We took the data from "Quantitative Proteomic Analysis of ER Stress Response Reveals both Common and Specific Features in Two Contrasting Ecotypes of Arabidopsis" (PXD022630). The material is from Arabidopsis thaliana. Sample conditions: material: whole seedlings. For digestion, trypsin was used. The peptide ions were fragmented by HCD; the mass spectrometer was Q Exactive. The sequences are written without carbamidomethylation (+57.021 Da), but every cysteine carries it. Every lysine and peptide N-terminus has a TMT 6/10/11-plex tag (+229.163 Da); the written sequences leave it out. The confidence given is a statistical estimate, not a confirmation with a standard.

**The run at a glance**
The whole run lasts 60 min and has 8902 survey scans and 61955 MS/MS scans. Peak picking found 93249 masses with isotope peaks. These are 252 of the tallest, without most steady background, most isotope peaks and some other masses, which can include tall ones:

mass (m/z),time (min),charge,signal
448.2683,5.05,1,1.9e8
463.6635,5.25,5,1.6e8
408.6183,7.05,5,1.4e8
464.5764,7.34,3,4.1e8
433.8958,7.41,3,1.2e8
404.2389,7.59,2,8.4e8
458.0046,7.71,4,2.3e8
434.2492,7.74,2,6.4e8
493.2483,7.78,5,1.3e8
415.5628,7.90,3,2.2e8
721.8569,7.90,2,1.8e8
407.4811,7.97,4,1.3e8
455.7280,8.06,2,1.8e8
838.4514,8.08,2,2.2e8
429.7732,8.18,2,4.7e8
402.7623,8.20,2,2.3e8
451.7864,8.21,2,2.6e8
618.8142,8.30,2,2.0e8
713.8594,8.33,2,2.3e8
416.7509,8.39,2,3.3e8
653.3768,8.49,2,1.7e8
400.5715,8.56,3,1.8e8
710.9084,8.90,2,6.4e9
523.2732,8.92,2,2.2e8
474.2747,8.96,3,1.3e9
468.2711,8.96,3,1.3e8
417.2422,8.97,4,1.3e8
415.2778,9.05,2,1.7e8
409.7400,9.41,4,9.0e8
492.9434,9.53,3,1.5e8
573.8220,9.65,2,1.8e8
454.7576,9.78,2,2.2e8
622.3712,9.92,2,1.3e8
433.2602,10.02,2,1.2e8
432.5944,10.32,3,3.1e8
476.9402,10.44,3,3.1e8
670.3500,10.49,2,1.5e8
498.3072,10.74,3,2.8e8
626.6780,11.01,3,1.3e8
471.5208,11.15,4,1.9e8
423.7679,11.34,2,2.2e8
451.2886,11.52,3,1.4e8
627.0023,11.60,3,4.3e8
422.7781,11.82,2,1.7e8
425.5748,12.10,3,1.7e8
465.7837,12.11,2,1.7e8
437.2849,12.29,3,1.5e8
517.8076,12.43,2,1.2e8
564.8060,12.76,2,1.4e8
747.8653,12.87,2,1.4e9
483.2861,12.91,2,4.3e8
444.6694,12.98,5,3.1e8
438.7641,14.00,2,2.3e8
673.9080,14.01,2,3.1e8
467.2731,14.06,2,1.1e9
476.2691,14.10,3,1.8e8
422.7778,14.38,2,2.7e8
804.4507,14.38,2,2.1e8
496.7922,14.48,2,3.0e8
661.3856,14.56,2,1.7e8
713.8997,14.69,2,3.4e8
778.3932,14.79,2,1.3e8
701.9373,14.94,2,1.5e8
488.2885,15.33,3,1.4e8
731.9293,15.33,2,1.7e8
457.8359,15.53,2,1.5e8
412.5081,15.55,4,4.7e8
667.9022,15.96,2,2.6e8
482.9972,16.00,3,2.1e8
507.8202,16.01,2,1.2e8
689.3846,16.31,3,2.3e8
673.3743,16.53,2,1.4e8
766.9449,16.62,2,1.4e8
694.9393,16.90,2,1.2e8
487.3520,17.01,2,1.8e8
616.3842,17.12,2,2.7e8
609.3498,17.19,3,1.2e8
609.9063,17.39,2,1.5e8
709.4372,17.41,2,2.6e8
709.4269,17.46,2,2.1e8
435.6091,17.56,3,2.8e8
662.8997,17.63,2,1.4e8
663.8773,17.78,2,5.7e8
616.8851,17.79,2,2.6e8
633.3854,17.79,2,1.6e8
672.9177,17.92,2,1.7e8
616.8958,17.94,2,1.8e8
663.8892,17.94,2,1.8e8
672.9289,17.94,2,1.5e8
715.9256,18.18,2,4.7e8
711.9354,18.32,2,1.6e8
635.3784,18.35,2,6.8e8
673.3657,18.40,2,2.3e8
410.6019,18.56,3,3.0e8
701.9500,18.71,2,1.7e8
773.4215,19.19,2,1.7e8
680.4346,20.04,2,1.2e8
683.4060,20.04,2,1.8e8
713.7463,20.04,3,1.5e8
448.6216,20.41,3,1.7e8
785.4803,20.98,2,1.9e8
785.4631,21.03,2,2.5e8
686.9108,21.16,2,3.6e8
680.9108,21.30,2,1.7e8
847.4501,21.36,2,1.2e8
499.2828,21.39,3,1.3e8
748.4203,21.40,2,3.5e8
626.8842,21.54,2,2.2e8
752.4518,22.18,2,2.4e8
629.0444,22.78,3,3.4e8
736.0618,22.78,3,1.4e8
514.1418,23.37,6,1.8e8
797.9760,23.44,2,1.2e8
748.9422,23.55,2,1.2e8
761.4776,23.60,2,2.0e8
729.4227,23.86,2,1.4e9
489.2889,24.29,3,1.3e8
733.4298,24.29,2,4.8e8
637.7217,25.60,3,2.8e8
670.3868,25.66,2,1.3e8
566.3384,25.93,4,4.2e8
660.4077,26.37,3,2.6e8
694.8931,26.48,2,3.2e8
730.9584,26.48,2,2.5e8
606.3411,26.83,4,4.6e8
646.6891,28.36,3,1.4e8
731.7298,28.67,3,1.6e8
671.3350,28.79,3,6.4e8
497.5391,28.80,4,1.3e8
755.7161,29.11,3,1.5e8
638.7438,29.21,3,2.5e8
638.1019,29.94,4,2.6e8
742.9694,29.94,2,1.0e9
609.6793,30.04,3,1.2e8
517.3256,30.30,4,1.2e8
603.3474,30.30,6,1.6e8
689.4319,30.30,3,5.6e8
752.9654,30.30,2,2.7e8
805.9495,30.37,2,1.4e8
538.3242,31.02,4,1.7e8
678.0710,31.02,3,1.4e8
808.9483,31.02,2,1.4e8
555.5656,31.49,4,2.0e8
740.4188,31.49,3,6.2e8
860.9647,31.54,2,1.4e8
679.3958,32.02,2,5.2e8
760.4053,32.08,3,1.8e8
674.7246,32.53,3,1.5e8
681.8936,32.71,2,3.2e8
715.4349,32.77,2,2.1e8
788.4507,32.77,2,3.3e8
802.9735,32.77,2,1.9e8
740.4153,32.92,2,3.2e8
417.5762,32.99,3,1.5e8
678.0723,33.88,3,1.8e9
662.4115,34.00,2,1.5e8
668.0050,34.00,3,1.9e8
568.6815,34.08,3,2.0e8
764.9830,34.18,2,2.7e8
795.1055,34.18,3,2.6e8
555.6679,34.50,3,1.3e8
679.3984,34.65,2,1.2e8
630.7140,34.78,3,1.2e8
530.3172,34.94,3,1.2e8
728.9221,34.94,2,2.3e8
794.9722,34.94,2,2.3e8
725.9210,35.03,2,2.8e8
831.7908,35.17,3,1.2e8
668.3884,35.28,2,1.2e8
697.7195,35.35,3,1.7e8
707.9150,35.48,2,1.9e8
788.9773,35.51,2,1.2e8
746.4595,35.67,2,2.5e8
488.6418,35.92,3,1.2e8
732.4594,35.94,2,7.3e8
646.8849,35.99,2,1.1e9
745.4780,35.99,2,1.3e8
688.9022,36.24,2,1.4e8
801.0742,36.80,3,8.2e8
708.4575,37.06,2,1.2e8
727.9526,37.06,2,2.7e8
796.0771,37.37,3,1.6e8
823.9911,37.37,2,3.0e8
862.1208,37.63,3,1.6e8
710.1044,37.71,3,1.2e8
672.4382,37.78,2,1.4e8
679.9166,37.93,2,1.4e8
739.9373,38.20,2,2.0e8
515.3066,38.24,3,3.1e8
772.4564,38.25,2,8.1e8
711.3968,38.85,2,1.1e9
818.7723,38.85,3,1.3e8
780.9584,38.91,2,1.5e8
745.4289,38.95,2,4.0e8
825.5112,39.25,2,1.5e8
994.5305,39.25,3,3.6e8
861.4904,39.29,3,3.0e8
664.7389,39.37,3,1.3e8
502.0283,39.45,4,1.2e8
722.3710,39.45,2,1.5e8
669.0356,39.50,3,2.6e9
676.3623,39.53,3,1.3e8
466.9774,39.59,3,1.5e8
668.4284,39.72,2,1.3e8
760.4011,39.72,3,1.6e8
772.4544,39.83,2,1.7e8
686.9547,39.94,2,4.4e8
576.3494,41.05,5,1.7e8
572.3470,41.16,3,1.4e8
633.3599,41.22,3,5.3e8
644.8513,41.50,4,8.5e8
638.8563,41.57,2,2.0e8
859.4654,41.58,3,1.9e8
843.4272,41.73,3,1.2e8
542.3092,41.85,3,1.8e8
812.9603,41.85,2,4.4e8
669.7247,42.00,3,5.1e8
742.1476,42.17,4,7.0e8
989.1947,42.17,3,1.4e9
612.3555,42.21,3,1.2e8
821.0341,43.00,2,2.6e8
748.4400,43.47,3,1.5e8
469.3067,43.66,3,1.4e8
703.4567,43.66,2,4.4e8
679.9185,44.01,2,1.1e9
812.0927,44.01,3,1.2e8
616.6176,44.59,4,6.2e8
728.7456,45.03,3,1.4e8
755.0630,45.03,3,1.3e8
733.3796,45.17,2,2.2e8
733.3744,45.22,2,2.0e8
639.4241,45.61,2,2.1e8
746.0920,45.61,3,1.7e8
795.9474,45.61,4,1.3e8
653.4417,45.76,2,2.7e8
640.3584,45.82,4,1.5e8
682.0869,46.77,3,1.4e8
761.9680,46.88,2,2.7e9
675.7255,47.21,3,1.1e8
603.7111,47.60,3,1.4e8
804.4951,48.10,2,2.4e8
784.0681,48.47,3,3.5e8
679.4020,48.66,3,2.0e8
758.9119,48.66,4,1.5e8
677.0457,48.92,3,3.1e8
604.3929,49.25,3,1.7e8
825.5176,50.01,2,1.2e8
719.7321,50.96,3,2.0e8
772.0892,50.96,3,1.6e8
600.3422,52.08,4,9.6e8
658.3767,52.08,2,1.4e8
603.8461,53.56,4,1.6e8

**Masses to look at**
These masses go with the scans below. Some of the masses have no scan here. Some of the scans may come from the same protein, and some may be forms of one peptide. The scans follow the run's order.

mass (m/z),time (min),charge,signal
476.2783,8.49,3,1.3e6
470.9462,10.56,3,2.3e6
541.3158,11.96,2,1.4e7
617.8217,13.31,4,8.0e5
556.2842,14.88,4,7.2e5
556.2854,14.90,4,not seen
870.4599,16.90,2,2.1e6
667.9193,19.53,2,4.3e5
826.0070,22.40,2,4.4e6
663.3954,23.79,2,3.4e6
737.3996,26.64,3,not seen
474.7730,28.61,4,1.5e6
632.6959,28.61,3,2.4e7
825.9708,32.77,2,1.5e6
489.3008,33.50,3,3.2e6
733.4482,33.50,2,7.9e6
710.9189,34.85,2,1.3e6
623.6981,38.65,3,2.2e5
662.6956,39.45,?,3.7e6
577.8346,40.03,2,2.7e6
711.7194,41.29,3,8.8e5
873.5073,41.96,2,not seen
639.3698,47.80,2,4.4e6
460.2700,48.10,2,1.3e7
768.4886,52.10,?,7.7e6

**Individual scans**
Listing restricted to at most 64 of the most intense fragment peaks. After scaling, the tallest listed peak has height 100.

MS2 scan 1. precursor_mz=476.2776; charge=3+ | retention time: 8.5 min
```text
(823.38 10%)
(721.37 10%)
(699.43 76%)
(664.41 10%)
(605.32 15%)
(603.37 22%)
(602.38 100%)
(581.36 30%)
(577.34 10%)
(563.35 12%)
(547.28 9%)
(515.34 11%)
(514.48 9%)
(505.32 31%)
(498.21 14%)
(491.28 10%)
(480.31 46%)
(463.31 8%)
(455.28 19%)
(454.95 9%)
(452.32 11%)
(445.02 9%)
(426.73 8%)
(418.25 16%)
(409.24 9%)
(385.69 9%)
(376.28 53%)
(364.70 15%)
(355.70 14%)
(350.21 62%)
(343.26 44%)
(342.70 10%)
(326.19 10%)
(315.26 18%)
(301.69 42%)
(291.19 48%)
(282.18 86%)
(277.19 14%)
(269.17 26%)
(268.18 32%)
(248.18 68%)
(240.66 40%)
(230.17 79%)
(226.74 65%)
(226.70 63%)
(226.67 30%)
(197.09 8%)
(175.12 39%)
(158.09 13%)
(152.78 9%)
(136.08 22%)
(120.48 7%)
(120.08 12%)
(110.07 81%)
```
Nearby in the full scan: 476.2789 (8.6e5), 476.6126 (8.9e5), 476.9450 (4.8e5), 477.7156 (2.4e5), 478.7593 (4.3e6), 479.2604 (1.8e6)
Top candidate: IHTM[+15.9949]PPEK
How sure: 90%
Source protein: Stearoyl-[acyl-carrier-protein] 9-desaturase 6, chloroplastic (S-ACP-DES6, Q84VY3)
Ion assignments:
imm H	110.07
tag ion	230.17
b2 2+	240.66
b3-H2O 2+	282.18
b3 2+	291.19
y3 2+	301.69
a1	315.26
b1	343.26
y4 2+	350.21
b4-H2O 2+	355.70
b4 2+	364.70
y1	376.28
a2	452.32
precursor-CH4SO 3+	454.95
b2	480.31
y2	505.32
b3-H2O	563.35
b3	581.36
y3	602.38
y3 M+1	603.37
b4-CH4SO	664.41
y4	699.43

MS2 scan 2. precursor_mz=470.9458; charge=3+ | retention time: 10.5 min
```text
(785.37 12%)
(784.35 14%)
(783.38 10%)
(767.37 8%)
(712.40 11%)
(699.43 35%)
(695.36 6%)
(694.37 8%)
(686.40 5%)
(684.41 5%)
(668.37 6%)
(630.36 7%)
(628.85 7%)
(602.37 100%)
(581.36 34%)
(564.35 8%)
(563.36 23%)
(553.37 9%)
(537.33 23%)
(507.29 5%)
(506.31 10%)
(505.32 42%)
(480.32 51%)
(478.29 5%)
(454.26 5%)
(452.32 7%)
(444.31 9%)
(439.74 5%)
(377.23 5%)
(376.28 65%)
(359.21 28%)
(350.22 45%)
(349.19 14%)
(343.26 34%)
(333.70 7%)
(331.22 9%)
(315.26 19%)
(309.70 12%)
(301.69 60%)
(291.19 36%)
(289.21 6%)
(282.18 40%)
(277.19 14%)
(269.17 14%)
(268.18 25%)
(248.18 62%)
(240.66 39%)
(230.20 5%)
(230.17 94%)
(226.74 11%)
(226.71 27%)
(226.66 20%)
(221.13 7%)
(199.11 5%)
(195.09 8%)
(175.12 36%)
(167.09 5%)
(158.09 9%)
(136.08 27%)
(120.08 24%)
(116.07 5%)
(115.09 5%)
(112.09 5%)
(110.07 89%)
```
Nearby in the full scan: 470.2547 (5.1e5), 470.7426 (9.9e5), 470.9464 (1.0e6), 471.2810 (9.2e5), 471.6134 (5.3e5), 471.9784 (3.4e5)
Compared with scan 1, this peptide measures about 16.00 Da lighter. The peaks in common include scan 1's b3, b3 2+, y1, y2, y3, y3 2+, y4 and y4 2+.
Top candidate: IHTMPPEK
How sure: 90%
Source protein: Stearoyl-[acyl-carrier-protein] 9-desaturase 6, chloroplastic (S-ACP-DES6, Q84VY3)
Ion assignments:
imm H	110.07
tag ion	230.17
b2 2+	240.66
b3-H2O 2+	282.18
b3 2+	291.19
y3 2+	301.69
a1	315.26
b1	343.26
y4 2+	350.22
y1	376.28
a2	452.32
b2	480.32
y2	505.32
a3	553.37
b3-H2O	563.36
b3-H2O M+1	564.35
b3	581.36
y3	602.37
a4	684.41
y4	699.43
b4	712.40

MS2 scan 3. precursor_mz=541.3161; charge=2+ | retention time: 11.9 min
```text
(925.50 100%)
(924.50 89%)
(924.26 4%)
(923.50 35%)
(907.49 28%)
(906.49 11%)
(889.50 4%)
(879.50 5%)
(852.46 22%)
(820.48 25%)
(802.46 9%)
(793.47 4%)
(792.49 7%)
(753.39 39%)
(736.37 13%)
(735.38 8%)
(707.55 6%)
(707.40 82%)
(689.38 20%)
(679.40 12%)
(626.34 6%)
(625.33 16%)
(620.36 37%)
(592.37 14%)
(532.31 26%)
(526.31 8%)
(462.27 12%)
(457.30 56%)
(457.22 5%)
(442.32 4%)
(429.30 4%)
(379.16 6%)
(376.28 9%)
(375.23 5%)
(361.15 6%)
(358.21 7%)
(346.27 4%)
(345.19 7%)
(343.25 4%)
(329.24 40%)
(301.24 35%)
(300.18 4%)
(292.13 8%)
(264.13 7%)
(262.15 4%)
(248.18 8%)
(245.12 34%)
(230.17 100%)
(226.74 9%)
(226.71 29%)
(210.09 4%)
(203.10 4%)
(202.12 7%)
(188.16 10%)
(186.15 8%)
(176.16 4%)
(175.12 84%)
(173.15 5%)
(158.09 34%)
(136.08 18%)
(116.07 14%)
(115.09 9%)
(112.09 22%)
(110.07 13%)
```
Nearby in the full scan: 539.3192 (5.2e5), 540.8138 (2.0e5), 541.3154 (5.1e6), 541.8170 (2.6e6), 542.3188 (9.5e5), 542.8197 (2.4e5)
Top candidate: VQYSLSR
How sure: 99%
Source protein: Small ribosomal subunit protein uS4z (RPS9B, Q9LXG1)
Ion assignments:
imm R-NH3	112.09
imm Y	136.08
y1-NH3	158.09
y1	175.12
tag ion	230.17
y2-NH3	245.12
y2	262.15
internal QY-CO	264.13
internal QY	292.13
a1	301.24
b1	329.24
y3-NH3	358.21
internal QYS-H2O	361.15
y3	375.23
internal QYS	379.16
a2	429.30
b2	457.30
y4	462.27
precursor-H2O 2+	532.31
a3	592.37
b3	620.36
y5	625.33
y5 M+1	626.34
a4	679.40
b4-H2O	689.38
b4	707.40
y6-H2O	735.38
y6-NH3	736.37
y6	753.39
a5	792.49
b5-H2O	802.46
b5	820.48
b6-H2O	889.50

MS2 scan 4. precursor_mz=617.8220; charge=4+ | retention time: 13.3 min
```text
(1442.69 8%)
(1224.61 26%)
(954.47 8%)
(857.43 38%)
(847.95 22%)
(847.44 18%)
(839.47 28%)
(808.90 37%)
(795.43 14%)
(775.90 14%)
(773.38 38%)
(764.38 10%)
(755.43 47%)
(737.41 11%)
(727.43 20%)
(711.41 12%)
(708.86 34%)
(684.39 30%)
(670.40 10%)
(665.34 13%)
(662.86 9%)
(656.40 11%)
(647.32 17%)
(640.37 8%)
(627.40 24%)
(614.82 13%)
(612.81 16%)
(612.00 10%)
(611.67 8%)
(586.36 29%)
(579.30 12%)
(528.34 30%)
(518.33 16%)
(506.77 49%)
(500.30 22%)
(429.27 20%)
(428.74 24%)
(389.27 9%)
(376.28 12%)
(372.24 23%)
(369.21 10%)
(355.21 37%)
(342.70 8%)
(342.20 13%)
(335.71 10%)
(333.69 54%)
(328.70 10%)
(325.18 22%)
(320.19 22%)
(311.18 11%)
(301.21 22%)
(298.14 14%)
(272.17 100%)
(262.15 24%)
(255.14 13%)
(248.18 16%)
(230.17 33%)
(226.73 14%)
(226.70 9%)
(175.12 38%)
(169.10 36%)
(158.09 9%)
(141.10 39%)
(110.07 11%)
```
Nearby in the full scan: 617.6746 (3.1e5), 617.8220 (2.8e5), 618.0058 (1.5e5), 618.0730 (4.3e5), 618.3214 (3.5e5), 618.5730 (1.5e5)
Top candidate: no reliable match

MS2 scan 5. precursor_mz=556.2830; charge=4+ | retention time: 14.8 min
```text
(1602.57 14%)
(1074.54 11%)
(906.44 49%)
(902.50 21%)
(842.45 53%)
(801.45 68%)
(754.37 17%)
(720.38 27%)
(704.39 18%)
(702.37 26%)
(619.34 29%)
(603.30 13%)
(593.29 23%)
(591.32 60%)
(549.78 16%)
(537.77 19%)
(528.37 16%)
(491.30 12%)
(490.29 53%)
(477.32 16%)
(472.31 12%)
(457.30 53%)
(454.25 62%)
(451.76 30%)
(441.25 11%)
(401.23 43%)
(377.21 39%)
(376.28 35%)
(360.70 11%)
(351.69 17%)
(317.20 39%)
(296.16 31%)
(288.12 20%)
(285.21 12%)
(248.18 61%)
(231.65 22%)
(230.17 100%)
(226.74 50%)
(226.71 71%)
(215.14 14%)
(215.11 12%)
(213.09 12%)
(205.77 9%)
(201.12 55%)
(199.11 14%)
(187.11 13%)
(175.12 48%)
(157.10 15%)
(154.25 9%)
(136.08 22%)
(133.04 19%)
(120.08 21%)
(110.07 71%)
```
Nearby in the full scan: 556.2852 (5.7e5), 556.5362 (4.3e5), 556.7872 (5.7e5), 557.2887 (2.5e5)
Top candidate: M[+15.9949]IETADIEGDTPLHHAAR
How sure: 90%
Source protein: hypothetical protein (At3g09890, A0A384KNF9)
Ion assignments:
imm H	110.07
y1	175.12
internal TP	199.11
tag ion	230.17
internal TAD	288.12
y5 2+	296.16
y3	317.20
b1	377.21
y7 2+	401.23
y8 2+	451.76
y4	454.25
b2	490.29
b2 M+1	491.30
y10 2+	537.77
y5	591.32
y11-H2O 2+	593.29
b3	619.34
b4-H2O	702.37
y6	704.39
b4	720.38
y7	801.45
b6-CH4SO	842.45
y8	902.50
b6	906.44
y10	1074.54

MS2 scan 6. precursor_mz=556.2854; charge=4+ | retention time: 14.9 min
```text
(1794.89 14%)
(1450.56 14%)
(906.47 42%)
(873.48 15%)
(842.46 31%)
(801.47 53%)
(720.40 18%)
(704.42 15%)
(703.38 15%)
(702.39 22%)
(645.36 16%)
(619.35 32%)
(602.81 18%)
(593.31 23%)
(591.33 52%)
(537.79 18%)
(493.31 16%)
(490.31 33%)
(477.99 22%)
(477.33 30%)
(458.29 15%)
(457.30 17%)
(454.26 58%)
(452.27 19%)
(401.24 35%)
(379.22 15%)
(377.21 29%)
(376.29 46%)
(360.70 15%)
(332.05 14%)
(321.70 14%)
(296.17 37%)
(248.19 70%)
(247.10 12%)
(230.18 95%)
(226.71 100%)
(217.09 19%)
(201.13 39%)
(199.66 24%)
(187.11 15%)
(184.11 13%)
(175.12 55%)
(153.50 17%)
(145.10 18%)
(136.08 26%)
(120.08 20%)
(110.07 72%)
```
Same precursor as scan 5 and at about the same time. The peaks in common include that scan's b4, y1, y4, y5, y5 2+, y7, y7 2+ and y10 2+.
Top candidate: M[+15.9949]IETADIEGDTPLHHAAR
How sure: 99%
Source protein: hypothetical protein (At3g09890, A0A384KNF9)
Ion assignments:
imm H	110.07
y1	175.12
internal DT	217.09
tag ion	230.18
y5 2+	296.17
b1	377.21
y7 2+	401.24
y4	454.26
b2	490.31
y10 2+	537.79
y5	591.33
y11-H2O 2+	593.31
b3	619.35
b4-H2O	702.39
b4-H2O M+1	703.38
y6	704.42
b4	720.40
y7	801.47
b6-CH4SO	842.46
b6	906.47

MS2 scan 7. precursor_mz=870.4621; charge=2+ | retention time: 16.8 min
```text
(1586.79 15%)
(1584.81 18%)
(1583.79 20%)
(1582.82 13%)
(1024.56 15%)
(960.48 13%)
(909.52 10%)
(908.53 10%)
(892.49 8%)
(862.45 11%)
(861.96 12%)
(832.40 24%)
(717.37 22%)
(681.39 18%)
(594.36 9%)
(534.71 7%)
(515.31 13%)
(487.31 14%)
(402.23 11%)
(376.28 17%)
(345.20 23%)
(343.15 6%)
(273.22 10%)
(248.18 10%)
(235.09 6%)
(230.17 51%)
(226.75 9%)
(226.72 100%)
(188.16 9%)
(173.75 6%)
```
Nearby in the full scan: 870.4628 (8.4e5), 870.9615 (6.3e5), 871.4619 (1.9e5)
Top candidate: DGLSDDQVSSMK
How sure: 99%
Source protein: Probable calcium-binding protein CML13 (CML13, Q94AZ4)
Ion assignments:
tag ion	230.17
b1	345.20
y1	376.28
b2	402.23
a3	487.31
b3	515.31
y3	594.36
y4	681.39
b5	717.37
b6	832.40
precursor-NH3 2+	861.96
y6	908.53
y6 M+1	909.52
b7	960.48

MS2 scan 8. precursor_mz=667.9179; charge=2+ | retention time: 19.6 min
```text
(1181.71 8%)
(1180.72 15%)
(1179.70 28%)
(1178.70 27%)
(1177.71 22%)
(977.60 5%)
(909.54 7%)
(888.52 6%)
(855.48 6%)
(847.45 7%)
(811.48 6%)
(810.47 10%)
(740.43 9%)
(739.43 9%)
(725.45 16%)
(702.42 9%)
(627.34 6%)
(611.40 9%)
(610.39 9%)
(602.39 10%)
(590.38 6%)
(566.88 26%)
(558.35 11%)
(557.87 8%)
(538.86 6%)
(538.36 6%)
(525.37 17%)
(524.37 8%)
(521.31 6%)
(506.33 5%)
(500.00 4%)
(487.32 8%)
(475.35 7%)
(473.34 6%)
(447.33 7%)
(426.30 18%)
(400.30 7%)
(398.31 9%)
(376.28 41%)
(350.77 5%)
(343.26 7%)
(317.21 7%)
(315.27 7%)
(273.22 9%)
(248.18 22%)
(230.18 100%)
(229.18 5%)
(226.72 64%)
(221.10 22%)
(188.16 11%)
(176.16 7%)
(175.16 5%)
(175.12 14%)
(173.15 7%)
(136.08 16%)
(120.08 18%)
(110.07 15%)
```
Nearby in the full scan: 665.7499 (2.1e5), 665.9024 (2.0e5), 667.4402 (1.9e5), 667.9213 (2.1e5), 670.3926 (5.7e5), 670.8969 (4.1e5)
Top candidate: PVVAEYAK
How sure: 99%
Source protein: Polynucleotide 3'-phosphatase ZDP (ZDP, Q84JE8)
Ion assignments:
imm Y	136.08
tag ion	230.18
y1	376.28
a2	398.31
b2	426.30
y2	447.33
b3	525.37
y3	610.39
b5	725.45
y4	739.43
y5	810.47
y5 M+1	811.48
b6	888.52
y6	909.54

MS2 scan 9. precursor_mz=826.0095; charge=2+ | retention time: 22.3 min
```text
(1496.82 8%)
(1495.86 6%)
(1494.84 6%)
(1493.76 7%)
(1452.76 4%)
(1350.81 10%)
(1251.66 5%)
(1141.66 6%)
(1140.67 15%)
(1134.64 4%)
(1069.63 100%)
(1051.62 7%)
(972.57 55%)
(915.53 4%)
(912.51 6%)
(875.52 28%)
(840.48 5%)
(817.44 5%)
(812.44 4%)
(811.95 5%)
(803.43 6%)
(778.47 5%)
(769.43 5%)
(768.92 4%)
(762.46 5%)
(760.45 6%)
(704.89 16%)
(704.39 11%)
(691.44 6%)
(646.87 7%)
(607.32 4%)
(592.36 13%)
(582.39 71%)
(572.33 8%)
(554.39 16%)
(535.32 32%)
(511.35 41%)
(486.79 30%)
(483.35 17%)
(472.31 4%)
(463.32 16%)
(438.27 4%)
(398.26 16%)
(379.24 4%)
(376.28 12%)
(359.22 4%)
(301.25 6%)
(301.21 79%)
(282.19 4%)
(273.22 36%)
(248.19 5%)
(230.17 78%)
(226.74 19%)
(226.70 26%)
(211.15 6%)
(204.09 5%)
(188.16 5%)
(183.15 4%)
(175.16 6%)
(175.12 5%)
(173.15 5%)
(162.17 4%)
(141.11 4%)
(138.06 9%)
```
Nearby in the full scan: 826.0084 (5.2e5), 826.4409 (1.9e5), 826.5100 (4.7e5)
Top candidate: APIAPPPSVESK
How sure: 99%
Source protein: Uncharacterized protein (At3g53560, A0A384KTJ9)
Ion assignments:
internal PI-CO	183.15
internal PI	211.15
tag ion	230.17
a1	273.22
internal PIA	282.19
b1	301.21
y1	376.28
internal PIAP	379.24
b2	398.26
y6 2+	438.27
y2	463.32
a3	483.35
y7 2+	486.79
b3	511.35
y8 2+	535.32
a4	554.39
b4	582.39
y3	592.36
internal PPPSVE	607.32
y4	691.44
y5-H2O	760.45
y5	778.47
y6	875.52
y7	972.57
y8-H2O	1051.62
y8	1069.63
y9	1140.67
y11	1350.81

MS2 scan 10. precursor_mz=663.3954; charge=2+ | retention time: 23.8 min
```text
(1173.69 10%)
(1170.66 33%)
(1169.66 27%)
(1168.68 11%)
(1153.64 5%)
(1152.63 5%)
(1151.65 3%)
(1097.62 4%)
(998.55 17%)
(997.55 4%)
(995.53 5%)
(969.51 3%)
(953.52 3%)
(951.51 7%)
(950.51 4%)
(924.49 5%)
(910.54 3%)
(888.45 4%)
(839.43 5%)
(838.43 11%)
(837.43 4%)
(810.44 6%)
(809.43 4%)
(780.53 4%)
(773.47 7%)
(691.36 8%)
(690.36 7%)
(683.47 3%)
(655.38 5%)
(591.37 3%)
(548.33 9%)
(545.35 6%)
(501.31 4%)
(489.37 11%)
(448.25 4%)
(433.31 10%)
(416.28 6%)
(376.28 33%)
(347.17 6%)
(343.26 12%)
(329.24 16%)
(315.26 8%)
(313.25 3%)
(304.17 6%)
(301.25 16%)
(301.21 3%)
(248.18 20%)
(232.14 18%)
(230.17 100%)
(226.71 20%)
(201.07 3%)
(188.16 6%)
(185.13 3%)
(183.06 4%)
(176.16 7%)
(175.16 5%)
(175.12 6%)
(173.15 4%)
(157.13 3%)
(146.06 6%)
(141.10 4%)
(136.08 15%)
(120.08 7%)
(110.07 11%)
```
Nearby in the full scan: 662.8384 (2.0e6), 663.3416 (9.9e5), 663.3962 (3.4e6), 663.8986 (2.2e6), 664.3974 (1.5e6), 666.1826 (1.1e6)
Top candidate: VSCNFLK
How sure: 90%
Source protein: Xanthine dehydrogenase 1 (XDH1, Q8GUQ8)
Ion assignments:
imm F	120.08
tag ion	230.17
a1	301.25
b1	329.24
y1	376.28
b2	416.28
y2	489.37
b4	690.36
a5	809.43
b5	837.43
b6	950.51
y6	997.55

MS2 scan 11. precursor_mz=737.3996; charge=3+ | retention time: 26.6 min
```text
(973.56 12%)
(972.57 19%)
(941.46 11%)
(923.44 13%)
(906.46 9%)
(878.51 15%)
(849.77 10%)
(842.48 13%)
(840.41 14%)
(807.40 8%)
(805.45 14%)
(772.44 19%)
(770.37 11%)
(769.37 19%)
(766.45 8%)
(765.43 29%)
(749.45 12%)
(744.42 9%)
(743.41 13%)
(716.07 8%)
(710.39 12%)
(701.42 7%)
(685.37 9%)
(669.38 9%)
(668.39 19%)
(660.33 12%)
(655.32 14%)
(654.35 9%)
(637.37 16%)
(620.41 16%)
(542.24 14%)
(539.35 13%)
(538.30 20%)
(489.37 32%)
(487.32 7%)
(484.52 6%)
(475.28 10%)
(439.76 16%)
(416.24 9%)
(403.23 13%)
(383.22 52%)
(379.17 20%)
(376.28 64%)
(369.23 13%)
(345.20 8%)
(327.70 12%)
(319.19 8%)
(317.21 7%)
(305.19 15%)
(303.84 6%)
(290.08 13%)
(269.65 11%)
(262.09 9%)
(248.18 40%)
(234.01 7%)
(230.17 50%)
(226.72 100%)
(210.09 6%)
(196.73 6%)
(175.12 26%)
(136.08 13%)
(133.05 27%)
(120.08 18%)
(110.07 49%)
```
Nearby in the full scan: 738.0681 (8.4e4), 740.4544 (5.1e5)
Top candidate: HGNVQLACESLAQVALDR
How sure: 99%
Source protein: Protein phosphatase 2C 57 (PPH1, P49599)
Ion assignments:
imm H	110.07
imm C(cam)	133.05
y1	175.12
tag ion	230.17
b3 2+	269.65
b4 2+	319.19
b5 2+	383.22
y3	403.23
b6 2+	439.76
b7 2+	475.28
b3	538.30
b4	637.37
b10-H2O 2+	654.35
y6	701.42
b5	765.43
y7	772.44
b6	878.51
y9	972.57
Likely co-fragmented peptide: DAPM[+15.9949]FVVGVNEHEYK, 3+, precursor 737.06. Ions: y1 376.28, b2 416.24, y2 539.35, b4 660.33, y3 668.39, y4 805.45, b5 807.40, b6 906.46

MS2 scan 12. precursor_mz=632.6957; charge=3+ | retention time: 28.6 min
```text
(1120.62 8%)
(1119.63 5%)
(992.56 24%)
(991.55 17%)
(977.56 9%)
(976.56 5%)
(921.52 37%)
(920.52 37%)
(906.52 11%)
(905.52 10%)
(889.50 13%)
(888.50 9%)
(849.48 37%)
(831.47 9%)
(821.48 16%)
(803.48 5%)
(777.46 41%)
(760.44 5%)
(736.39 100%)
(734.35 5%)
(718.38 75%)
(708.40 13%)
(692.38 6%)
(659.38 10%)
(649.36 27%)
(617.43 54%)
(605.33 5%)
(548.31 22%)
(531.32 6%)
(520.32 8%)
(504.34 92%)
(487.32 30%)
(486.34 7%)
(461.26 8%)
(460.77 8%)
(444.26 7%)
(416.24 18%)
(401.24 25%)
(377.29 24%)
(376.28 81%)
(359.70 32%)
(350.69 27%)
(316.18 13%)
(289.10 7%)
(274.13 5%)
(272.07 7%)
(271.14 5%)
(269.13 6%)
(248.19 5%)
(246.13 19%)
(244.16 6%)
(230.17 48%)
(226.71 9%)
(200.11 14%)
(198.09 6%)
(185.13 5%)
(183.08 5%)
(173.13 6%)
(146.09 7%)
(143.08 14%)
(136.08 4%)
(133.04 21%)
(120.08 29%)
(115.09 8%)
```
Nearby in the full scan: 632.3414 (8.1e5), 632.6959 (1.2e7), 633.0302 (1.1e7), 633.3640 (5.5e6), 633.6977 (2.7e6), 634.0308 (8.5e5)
Top candidate: GNFTSIAAQCLQK
How sure: 99%
Source protein: Vesicle-associated membrane protein 721 (VAMP721, Q9ZTW3) (or a close relative)
Ion assignments:
internal AA-CO	115.09
imm F	120.08
imm C(cam)	133.04
internal AA	143.08
internal IA	185.13
internal AQ	200.11
tag ion	230.17
y2-NH3 2+	244.16
internal CL-CO	246.13
internal AAQ	271.14
internal CL	274.13
internal QC	289.10
y1	376.28
y1 M+1	377.29
b2	401.24
y2-H2O	486.34
y2-NH3	487.32
y2	504.34
a3	520.32
b3	548.31
y3	617.43
b4	649.36
a5	708.40
b5-H2O	718.38
b5	736.39
y4-NH3	760.44
y4	777.46
a6	821.48
b6-H2O	831.47
b6	849.48
y5-NH3	888.50
y5	905.52
y5 M+1	906.52
b7	920.52
b7 M+1	921.52
y6	976.56
b8	991.55
b9	1119.63

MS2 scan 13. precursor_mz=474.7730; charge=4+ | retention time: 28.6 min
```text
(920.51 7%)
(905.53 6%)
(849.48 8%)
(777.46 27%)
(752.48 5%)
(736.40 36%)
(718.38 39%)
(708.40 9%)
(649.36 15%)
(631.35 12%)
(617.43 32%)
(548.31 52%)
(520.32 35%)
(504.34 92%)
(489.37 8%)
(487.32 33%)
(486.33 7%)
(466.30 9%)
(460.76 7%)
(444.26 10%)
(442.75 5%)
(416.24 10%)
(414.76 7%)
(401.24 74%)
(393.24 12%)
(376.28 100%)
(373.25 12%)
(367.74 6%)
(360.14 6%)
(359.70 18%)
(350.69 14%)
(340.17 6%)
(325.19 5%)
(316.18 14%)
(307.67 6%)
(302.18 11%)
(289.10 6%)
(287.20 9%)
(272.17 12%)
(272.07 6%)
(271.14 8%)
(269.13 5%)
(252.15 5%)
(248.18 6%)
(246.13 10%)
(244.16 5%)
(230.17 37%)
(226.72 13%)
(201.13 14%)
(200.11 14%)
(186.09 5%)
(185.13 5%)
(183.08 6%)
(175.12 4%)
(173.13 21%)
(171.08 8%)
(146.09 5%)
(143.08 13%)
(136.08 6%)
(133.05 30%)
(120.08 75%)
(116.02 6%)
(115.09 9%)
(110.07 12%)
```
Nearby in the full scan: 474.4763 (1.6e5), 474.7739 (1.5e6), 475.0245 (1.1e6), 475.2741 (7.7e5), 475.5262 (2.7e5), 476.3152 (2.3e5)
The same neutral mass as scan 12, at another charge and at about the same time. The peaks in common include scan 12's b4, b5, b6, b7, y1, y2, y3 and y4.
Top candidate: GNFTSIAAQCLQK
How sure: 99%
Source protein: Vesicle-associated membrane protein 721 (VAMP721, Q9ZTW3) (or a close relative)
Ion assignments:
internal AA-CO	115.09
imm F	120.08
imm C(cam)	133.05
internal AA	143.08
internal SI-CO	173.13
internal IA	185.13
internal AQ	200.11
internal SI	201.13
tag ion	230.17
y2-NH3 2+	244.16
internal AAQ	271.14
internal SIA	272.17
b1	287.20
internal QC	289.10
internal TSI	302.18
internal AQC	360.14
a2	373.25
y1	376.28
b2	401.24
y2-H2O	486.33
y2-NH3	487.32
y2	504.34
a3	520.32
b3	548.31
y3	617.43
b4-H2O	631.35
b4	649.36
a5	708.40
b5-H2O	718.38
b5	736.40
y4	777.46
b6	849.48
b7	920.51

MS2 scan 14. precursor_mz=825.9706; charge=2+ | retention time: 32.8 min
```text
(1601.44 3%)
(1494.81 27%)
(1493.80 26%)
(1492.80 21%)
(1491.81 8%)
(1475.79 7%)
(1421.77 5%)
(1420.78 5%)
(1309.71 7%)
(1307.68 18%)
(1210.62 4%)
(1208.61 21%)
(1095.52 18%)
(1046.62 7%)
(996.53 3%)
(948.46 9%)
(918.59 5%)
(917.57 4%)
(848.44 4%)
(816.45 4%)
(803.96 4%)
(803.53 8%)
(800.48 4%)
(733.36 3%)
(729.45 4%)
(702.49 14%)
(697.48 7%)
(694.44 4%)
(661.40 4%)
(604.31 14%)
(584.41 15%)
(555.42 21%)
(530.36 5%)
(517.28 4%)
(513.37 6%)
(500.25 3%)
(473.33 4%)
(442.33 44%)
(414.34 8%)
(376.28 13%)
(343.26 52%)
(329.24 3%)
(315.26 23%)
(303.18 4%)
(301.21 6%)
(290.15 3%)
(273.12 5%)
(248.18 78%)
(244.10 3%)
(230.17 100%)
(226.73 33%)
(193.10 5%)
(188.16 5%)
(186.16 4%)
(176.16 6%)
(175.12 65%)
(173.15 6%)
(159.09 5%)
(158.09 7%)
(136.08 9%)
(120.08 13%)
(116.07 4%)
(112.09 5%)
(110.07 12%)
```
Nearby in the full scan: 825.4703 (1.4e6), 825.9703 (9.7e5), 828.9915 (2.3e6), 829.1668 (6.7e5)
Top candidate: LVIFTNESNIDR at M+1
How sure: 99%
Source protein: Polynucleotide 3'-phosphatase ZDP (ZDP, Q84JE8)
Ion assignments:
imm R-NH3	112.09
imm F	120.08
y1-NH3	158.09
y1	175.12
tag ion	230.17
internal NE	244.10
y2-NH3	273.12
y2	290.15
a1	315.26
b1	343.26
a2	414.34
b2	442.33
y4-NH3	500.25
y4	517.28
b3	555.42
y5	604.31
b4	702.49
y6	733.36
b5	803.53
b7	1046.62
y9	1095.52
y10	1208.61
y11	1307.68

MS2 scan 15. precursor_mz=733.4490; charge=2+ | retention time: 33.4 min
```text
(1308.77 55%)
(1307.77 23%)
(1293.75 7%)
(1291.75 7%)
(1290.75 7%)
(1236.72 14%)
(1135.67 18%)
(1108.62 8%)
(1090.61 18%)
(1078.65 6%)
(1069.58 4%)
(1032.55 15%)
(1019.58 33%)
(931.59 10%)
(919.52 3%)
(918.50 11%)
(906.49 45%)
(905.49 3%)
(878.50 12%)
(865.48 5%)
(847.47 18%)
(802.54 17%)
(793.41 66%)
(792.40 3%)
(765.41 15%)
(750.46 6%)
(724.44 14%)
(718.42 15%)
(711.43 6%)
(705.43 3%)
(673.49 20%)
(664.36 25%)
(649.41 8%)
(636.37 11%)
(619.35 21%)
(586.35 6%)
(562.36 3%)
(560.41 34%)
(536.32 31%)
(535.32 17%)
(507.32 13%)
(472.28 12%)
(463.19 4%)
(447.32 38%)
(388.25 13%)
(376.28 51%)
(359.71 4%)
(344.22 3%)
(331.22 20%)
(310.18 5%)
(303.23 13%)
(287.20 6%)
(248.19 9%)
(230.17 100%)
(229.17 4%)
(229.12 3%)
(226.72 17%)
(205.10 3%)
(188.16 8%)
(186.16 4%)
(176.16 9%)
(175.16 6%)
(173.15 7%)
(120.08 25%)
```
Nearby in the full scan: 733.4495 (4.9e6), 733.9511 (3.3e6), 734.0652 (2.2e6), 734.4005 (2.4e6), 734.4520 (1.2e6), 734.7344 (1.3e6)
Top candidate: TGFEEILAK
How sure: 99%
Source protein: Uncharacterized protein (At3g53560, A0A384KTJ9)
Ion assignments:
imm F	120.08
internal GF	205.10
tag ion	230.17
a1	303.23
b1	331.22
y1	376.28
b2	388.25
y2	447.32
internal GFEE	463.19
a3	507.32
b3	535.32
y3	560.41
a4	636.37
b4	664.36
y4	673.49
precursor-H2O 2+	724.44
a5	765.41
b5	793.41
y5	802.54
a6	878.50
b6	906.49
y6	931.59
b7	1019.58
y7	1078.65
b8	1090.61
y8	1135.67
Likely co-fragmented peptide: NQFVEANVGFDTICK, 3+, precursor 734.07. Ions: b2 472.28, y2 536.32, b3 619.35, y3 649.41, b4 718.42, b5 847.47, y5 865.48, b6 918.50, b7 1032.55, y7 1069.58

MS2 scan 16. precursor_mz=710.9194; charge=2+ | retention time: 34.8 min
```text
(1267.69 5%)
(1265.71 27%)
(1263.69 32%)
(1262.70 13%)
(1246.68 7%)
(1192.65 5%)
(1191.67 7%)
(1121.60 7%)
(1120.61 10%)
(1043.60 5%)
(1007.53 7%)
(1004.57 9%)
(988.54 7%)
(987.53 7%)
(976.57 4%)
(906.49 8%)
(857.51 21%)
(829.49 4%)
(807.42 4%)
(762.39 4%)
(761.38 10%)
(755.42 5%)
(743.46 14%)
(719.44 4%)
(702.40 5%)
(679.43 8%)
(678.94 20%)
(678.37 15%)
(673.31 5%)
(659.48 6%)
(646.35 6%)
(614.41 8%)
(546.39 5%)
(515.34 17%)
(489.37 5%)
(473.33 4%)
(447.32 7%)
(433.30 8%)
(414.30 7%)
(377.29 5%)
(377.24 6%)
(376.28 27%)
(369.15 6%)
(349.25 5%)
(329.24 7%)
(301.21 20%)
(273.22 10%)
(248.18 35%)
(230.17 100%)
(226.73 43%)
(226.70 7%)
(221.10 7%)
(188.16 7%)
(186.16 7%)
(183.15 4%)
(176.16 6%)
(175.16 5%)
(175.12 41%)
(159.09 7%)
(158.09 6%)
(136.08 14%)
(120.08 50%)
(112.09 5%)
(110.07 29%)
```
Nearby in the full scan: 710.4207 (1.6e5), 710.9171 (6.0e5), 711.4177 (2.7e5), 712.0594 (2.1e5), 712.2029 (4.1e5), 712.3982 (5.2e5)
Top candidate: ALTVENFLER
How sure: 99%
Source protein: Small ribosomal subunit protein uS4z (RPS9B, Q9LXG1) (or a close relative)
Ion assignments:
imm R-NH3	112.09
imm F	120.08
y1-NH3	158.09
y1	175.12
tag ion	230.17
a1	273.22
b1	301.21
b2	414.30
b3	515.34
b4	614.41
y5	678.37
precursor-NH3 2+	702.40
b5	743.46
b6	857.51
y7	906.49
a7	976.57
b7	1004.57
y8	1007.53
y9	1120.61
y9 M+1	1121.60

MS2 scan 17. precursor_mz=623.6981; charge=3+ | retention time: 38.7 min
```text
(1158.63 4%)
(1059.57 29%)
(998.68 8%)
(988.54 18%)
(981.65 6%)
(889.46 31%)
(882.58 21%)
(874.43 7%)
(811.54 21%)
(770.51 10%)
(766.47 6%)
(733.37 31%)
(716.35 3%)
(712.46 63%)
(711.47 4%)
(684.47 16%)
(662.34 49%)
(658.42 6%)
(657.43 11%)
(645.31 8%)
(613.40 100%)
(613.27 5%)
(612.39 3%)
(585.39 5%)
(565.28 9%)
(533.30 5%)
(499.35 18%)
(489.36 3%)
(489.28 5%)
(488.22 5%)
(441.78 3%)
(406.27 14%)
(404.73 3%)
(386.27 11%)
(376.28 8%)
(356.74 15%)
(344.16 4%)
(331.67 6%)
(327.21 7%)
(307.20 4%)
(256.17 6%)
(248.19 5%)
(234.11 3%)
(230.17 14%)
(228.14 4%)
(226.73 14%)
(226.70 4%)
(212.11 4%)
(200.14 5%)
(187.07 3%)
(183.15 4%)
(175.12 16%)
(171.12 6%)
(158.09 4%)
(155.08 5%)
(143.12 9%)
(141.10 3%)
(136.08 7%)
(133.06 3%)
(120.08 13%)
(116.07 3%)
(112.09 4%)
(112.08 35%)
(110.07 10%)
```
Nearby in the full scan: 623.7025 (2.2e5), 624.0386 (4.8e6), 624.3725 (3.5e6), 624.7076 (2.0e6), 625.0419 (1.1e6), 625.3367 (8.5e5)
Top candidate: IRNVVPATEEEARR
How sure: 50%
Source protein: At2g30720 (At2g30720, Q6AWX1), if the peptide is right
Ion assignments:
imm R-NH3	112.09
y1-NH3	158.09
y1	175.12
tag ion	230.17
b3 2+	307.20
b4 2+	356.74
b5 2+	406.27
b2	499.35
a3	585.39
b3	613.40
a4	684.47
b4	712.46
b5	811.54

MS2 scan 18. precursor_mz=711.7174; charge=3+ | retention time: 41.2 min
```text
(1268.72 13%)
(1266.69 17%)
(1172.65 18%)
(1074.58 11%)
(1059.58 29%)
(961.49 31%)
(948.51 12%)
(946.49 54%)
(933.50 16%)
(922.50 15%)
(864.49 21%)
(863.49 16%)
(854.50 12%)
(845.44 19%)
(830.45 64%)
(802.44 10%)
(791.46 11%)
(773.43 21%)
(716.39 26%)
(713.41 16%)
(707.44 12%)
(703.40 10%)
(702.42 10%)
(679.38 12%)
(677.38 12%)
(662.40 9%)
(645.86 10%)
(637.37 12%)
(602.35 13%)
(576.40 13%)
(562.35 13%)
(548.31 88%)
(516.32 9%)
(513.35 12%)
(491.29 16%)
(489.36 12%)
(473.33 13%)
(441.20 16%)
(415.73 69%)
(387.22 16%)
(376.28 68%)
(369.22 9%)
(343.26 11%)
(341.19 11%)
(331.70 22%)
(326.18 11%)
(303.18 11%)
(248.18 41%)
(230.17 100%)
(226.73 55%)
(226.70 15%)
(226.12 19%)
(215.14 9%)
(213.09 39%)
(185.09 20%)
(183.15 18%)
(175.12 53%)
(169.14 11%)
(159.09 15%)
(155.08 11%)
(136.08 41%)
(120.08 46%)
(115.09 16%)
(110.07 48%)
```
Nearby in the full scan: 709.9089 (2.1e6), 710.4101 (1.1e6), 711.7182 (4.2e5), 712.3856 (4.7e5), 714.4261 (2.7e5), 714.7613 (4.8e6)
Top candidate: GFGGPQGMLITENWIQR
How sure: 99%
Source protein: Xanthine dehydrogenase 1 (XDH1, Q8GUQ8) (or a close relative)
Ion assignments:
imm F	120.08
imm W	159.09
y1	175.12
tag ion	230.17
y2	303.18
b3	491.29
b4	548.31
y4	602.35
y5	716.39
b6	773.43
a7	802.44
b7	830.45
y6	845.44
a8	933.50
y7	946.49
b8	961.49
y8	1059.58
b9	1074.58
y9	1172.65

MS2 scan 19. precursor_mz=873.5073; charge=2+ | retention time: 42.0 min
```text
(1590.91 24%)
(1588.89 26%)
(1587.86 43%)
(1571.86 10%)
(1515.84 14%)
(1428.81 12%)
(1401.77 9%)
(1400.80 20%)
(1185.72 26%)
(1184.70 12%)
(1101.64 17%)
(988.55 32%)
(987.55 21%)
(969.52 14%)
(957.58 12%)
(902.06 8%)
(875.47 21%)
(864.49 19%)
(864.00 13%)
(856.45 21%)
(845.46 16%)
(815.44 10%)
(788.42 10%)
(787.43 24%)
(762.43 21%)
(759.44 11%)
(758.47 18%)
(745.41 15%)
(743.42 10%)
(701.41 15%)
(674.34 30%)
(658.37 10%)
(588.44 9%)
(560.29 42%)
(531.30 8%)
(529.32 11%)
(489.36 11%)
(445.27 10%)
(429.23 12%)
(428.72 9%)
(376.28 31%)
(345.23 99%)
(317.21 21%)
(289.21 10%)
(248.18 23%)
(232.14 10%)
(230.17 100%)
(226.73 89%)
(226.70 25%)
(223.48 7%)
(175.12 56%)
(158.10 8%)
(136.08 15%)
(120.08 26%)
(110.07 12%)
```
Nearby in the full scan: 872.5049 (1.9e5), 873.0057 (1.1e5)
Top candidate: SQDNISIIIADLGR at M+2
How sure: 99%
Source protein: Protein phosphatase 2C 57 (PPH1, P49599)
Ion assignments:
y1-NH3	158.10
y1	175.12
tag ion	230.17
y2	232.14
a1	289.21
b1	317.21
y3	345.23
b2	445.27
y5	531.30
b3	560.29
b4	674.34
a5	759.44
b5	787.43
b5 M+1	788.42
b6-H2O	856.45
precursor-NH3 2+	864.00
precursor-NH3 2+ M+1	864.49
y9	957.58
b7-H2O	969.52
b7	987.55
b7 M+1	988.55
y11	1184.70
y11 M+1	1185.72

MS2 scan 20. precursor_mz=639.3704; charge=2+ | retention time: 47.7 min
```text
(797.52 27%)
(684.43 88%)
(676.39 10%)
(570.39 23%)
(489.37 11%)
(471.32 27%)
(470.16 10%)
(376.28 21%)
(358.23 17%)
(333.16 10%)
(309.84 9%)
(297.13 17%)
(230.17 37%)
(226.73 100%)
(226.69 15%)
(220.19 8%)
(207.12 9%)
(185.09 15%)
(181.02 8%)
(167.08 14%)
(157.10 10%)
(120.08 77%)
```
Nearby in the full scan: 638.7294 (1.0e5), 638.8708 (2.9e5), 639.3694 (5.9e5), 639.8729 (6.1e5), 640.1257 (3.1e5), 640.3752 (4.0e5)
Top candidate: QLVNIPSFM
How sure: 99%
Source protein: Small ribosomal subunit protein uS4z (RPS9B, Q9LXG1) (or a close relative)
Ion assignments:
imm F	120.08
internal PS-CO	157.10
internal PS-H2O	167.08
internal PS	185.09
tag ion	230.17
y2	297.13
b1	358.23
b2	471.32
b3	570.39
b4	684.43
b5	797.52

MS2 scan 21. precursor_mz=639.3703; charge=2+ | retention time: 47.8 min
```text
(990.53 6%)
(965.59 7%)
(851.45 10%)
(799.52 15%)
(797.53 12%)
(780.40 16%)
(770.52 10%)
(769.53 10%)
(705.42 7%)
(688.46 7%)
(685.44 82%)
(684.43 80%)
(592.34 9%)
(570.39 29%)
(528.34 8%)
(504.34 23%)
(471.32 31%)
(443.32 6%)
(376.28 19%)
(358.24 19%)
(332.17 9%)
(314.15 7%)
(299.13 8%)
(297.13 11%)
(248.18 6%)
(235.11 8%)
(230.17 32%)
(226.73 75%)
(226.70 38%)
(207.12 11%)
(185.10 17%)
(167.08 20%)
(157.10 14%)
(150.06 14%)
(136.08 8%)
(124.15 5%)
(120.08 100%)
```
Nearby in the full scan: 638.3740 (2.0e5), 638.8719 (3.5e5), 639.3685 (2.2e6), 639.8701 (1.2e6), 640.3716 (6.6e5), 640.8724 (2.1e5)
Same precursor as scan 20 and at about the same time. Recurring here: that scan's b1, b2, b3, b4, b5 and y2.
Top candidate: QLVNIPSFM
How sure: 99%
Source protein: Small ribosomal subunit protein uS4z (RPS9B, Q9LXG1) (or a close relative)
Ion assignments:
imm F	120.08
y1	150.06
tag ion	230.17
y2	297.13
internal PSF-H2O	314.15
internal PSF	332.17
b1	358.24
a2	443.32
b2	471.32
b3	570.39
b4	684.43
a5	769.53
b5	797.53

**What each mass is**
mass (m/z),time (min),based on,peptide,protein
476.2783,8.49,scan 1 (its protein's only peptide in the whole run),IHTM[+15.9949]PPEK,S-ACP-DES6 (rests on one peptide)
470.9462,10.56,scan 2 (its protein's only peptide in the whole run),IHTMPPEK,S-ACP-DES6 (rests on one peptide)
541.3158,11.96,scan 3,VQYSLSR,RPS9B
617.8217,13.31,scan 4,unknown,-
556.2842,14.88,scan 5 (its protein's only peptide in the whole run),M[+15.9949]IETADIEGDTPLHHAAR,hypothetical protein (A0A384KNF9) (rests on one peptide)
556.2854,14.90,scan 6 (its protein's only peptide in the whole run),M[+15.9949]IETADIEGDTPLHHAAR,hypothetical protein (A0A384KNF9) (rests on one peptide)
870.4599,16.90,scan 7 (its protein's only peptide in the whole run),DGLSDDQVSSMK,CML13 (rests on one peptide)
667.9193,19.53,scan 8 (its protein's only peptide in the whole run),PVVAEYAK,ZDP (rests on one peptide)
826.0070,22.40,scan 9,APIAPPPSVESK,Uncharacterized protein (A0A384KTJ9)
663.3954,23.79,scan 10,VSCNFLK,XDH1
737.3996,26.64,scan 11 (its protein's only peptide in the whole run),HGNVQLACESLAQVALDR,PPH1 (rests on one peptide)
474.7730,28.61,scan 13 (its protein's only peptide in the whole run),GNFTSIAAQCLQK,VAMP721 (or a close relative) (rests on one peptide)
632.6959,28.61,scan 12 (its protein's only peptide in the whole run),GNFTSIAAQCLQK,VAMP721 (or a close relative) (rests on one peptide)
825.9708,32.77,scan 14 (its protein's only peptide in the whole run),LVIFTNESNIDR at M+1,ZDP (rests on one peptide)
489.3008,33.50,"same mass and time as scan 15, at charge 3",TGFEEILAK,Uncharacterized protein (A0A384KTJ9)
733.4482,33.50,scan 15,TGFEEILAK,Uncharacterized protein (A0A384KTJ9)
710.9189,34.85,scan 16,ALTVENFLER,RPS9B (or a close relative)
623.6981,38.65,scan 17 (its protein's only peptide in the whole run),IRNVVPATEEEARR (only a guess),"At2g30720 (Q6AWX1), if the peptide is right (rests on one peptide)"
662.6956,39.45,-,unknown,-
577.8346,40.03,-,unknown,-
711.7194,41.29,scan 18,GFGGPQGMLITENWIQR,XDH1 (or a close relative)
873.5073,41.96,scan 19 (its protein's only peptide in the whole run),SQDNISIIIADLGR at M+2,PPH1 (rests on one peptide)
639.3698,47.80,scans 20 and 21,QLVNIPSFM,RPS9B (or a close relative)
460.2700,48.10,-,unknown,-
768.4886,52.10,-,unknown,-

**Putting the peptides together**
- Scans 3, 16, 20 and 21: 3 peptides of Small ribosomal subunit protein uS4z (RPS9B, Q9LXG1). These scans cover residues 47-53, 100-109 and 141-149 of its 198 residues. 2 of the peptides could also come from a close relative.
- Scans 8 and 14: 2 peptides of Polynucleotide 3'-phosphatase ZDP (ZDP, Q84JE8). These scans cover residues 49-56 and 565-576 of its 694 residues.
- Scans 9 and 15: 2 peptides of Uncharacterized protein (At3g53560, A0A384KTJ9). These scans cover residues 144-155 and 233-241 of its 388 residues.
- Scans 10 and 18: 2 peptides of Xanthine dehydrogenase 1 (XDH1, Q8GUQ8). These scans cover residues 942-958 and 1002-1008 of its 1361 residues. 1 of the peptides could also come from a close relative.
- Scans 11 and 19: 2 peptides of Protein phosphatase 2C 57 (PPH1, P49599). These scans cover residues 318-335 and 337-350 of its 388 residues.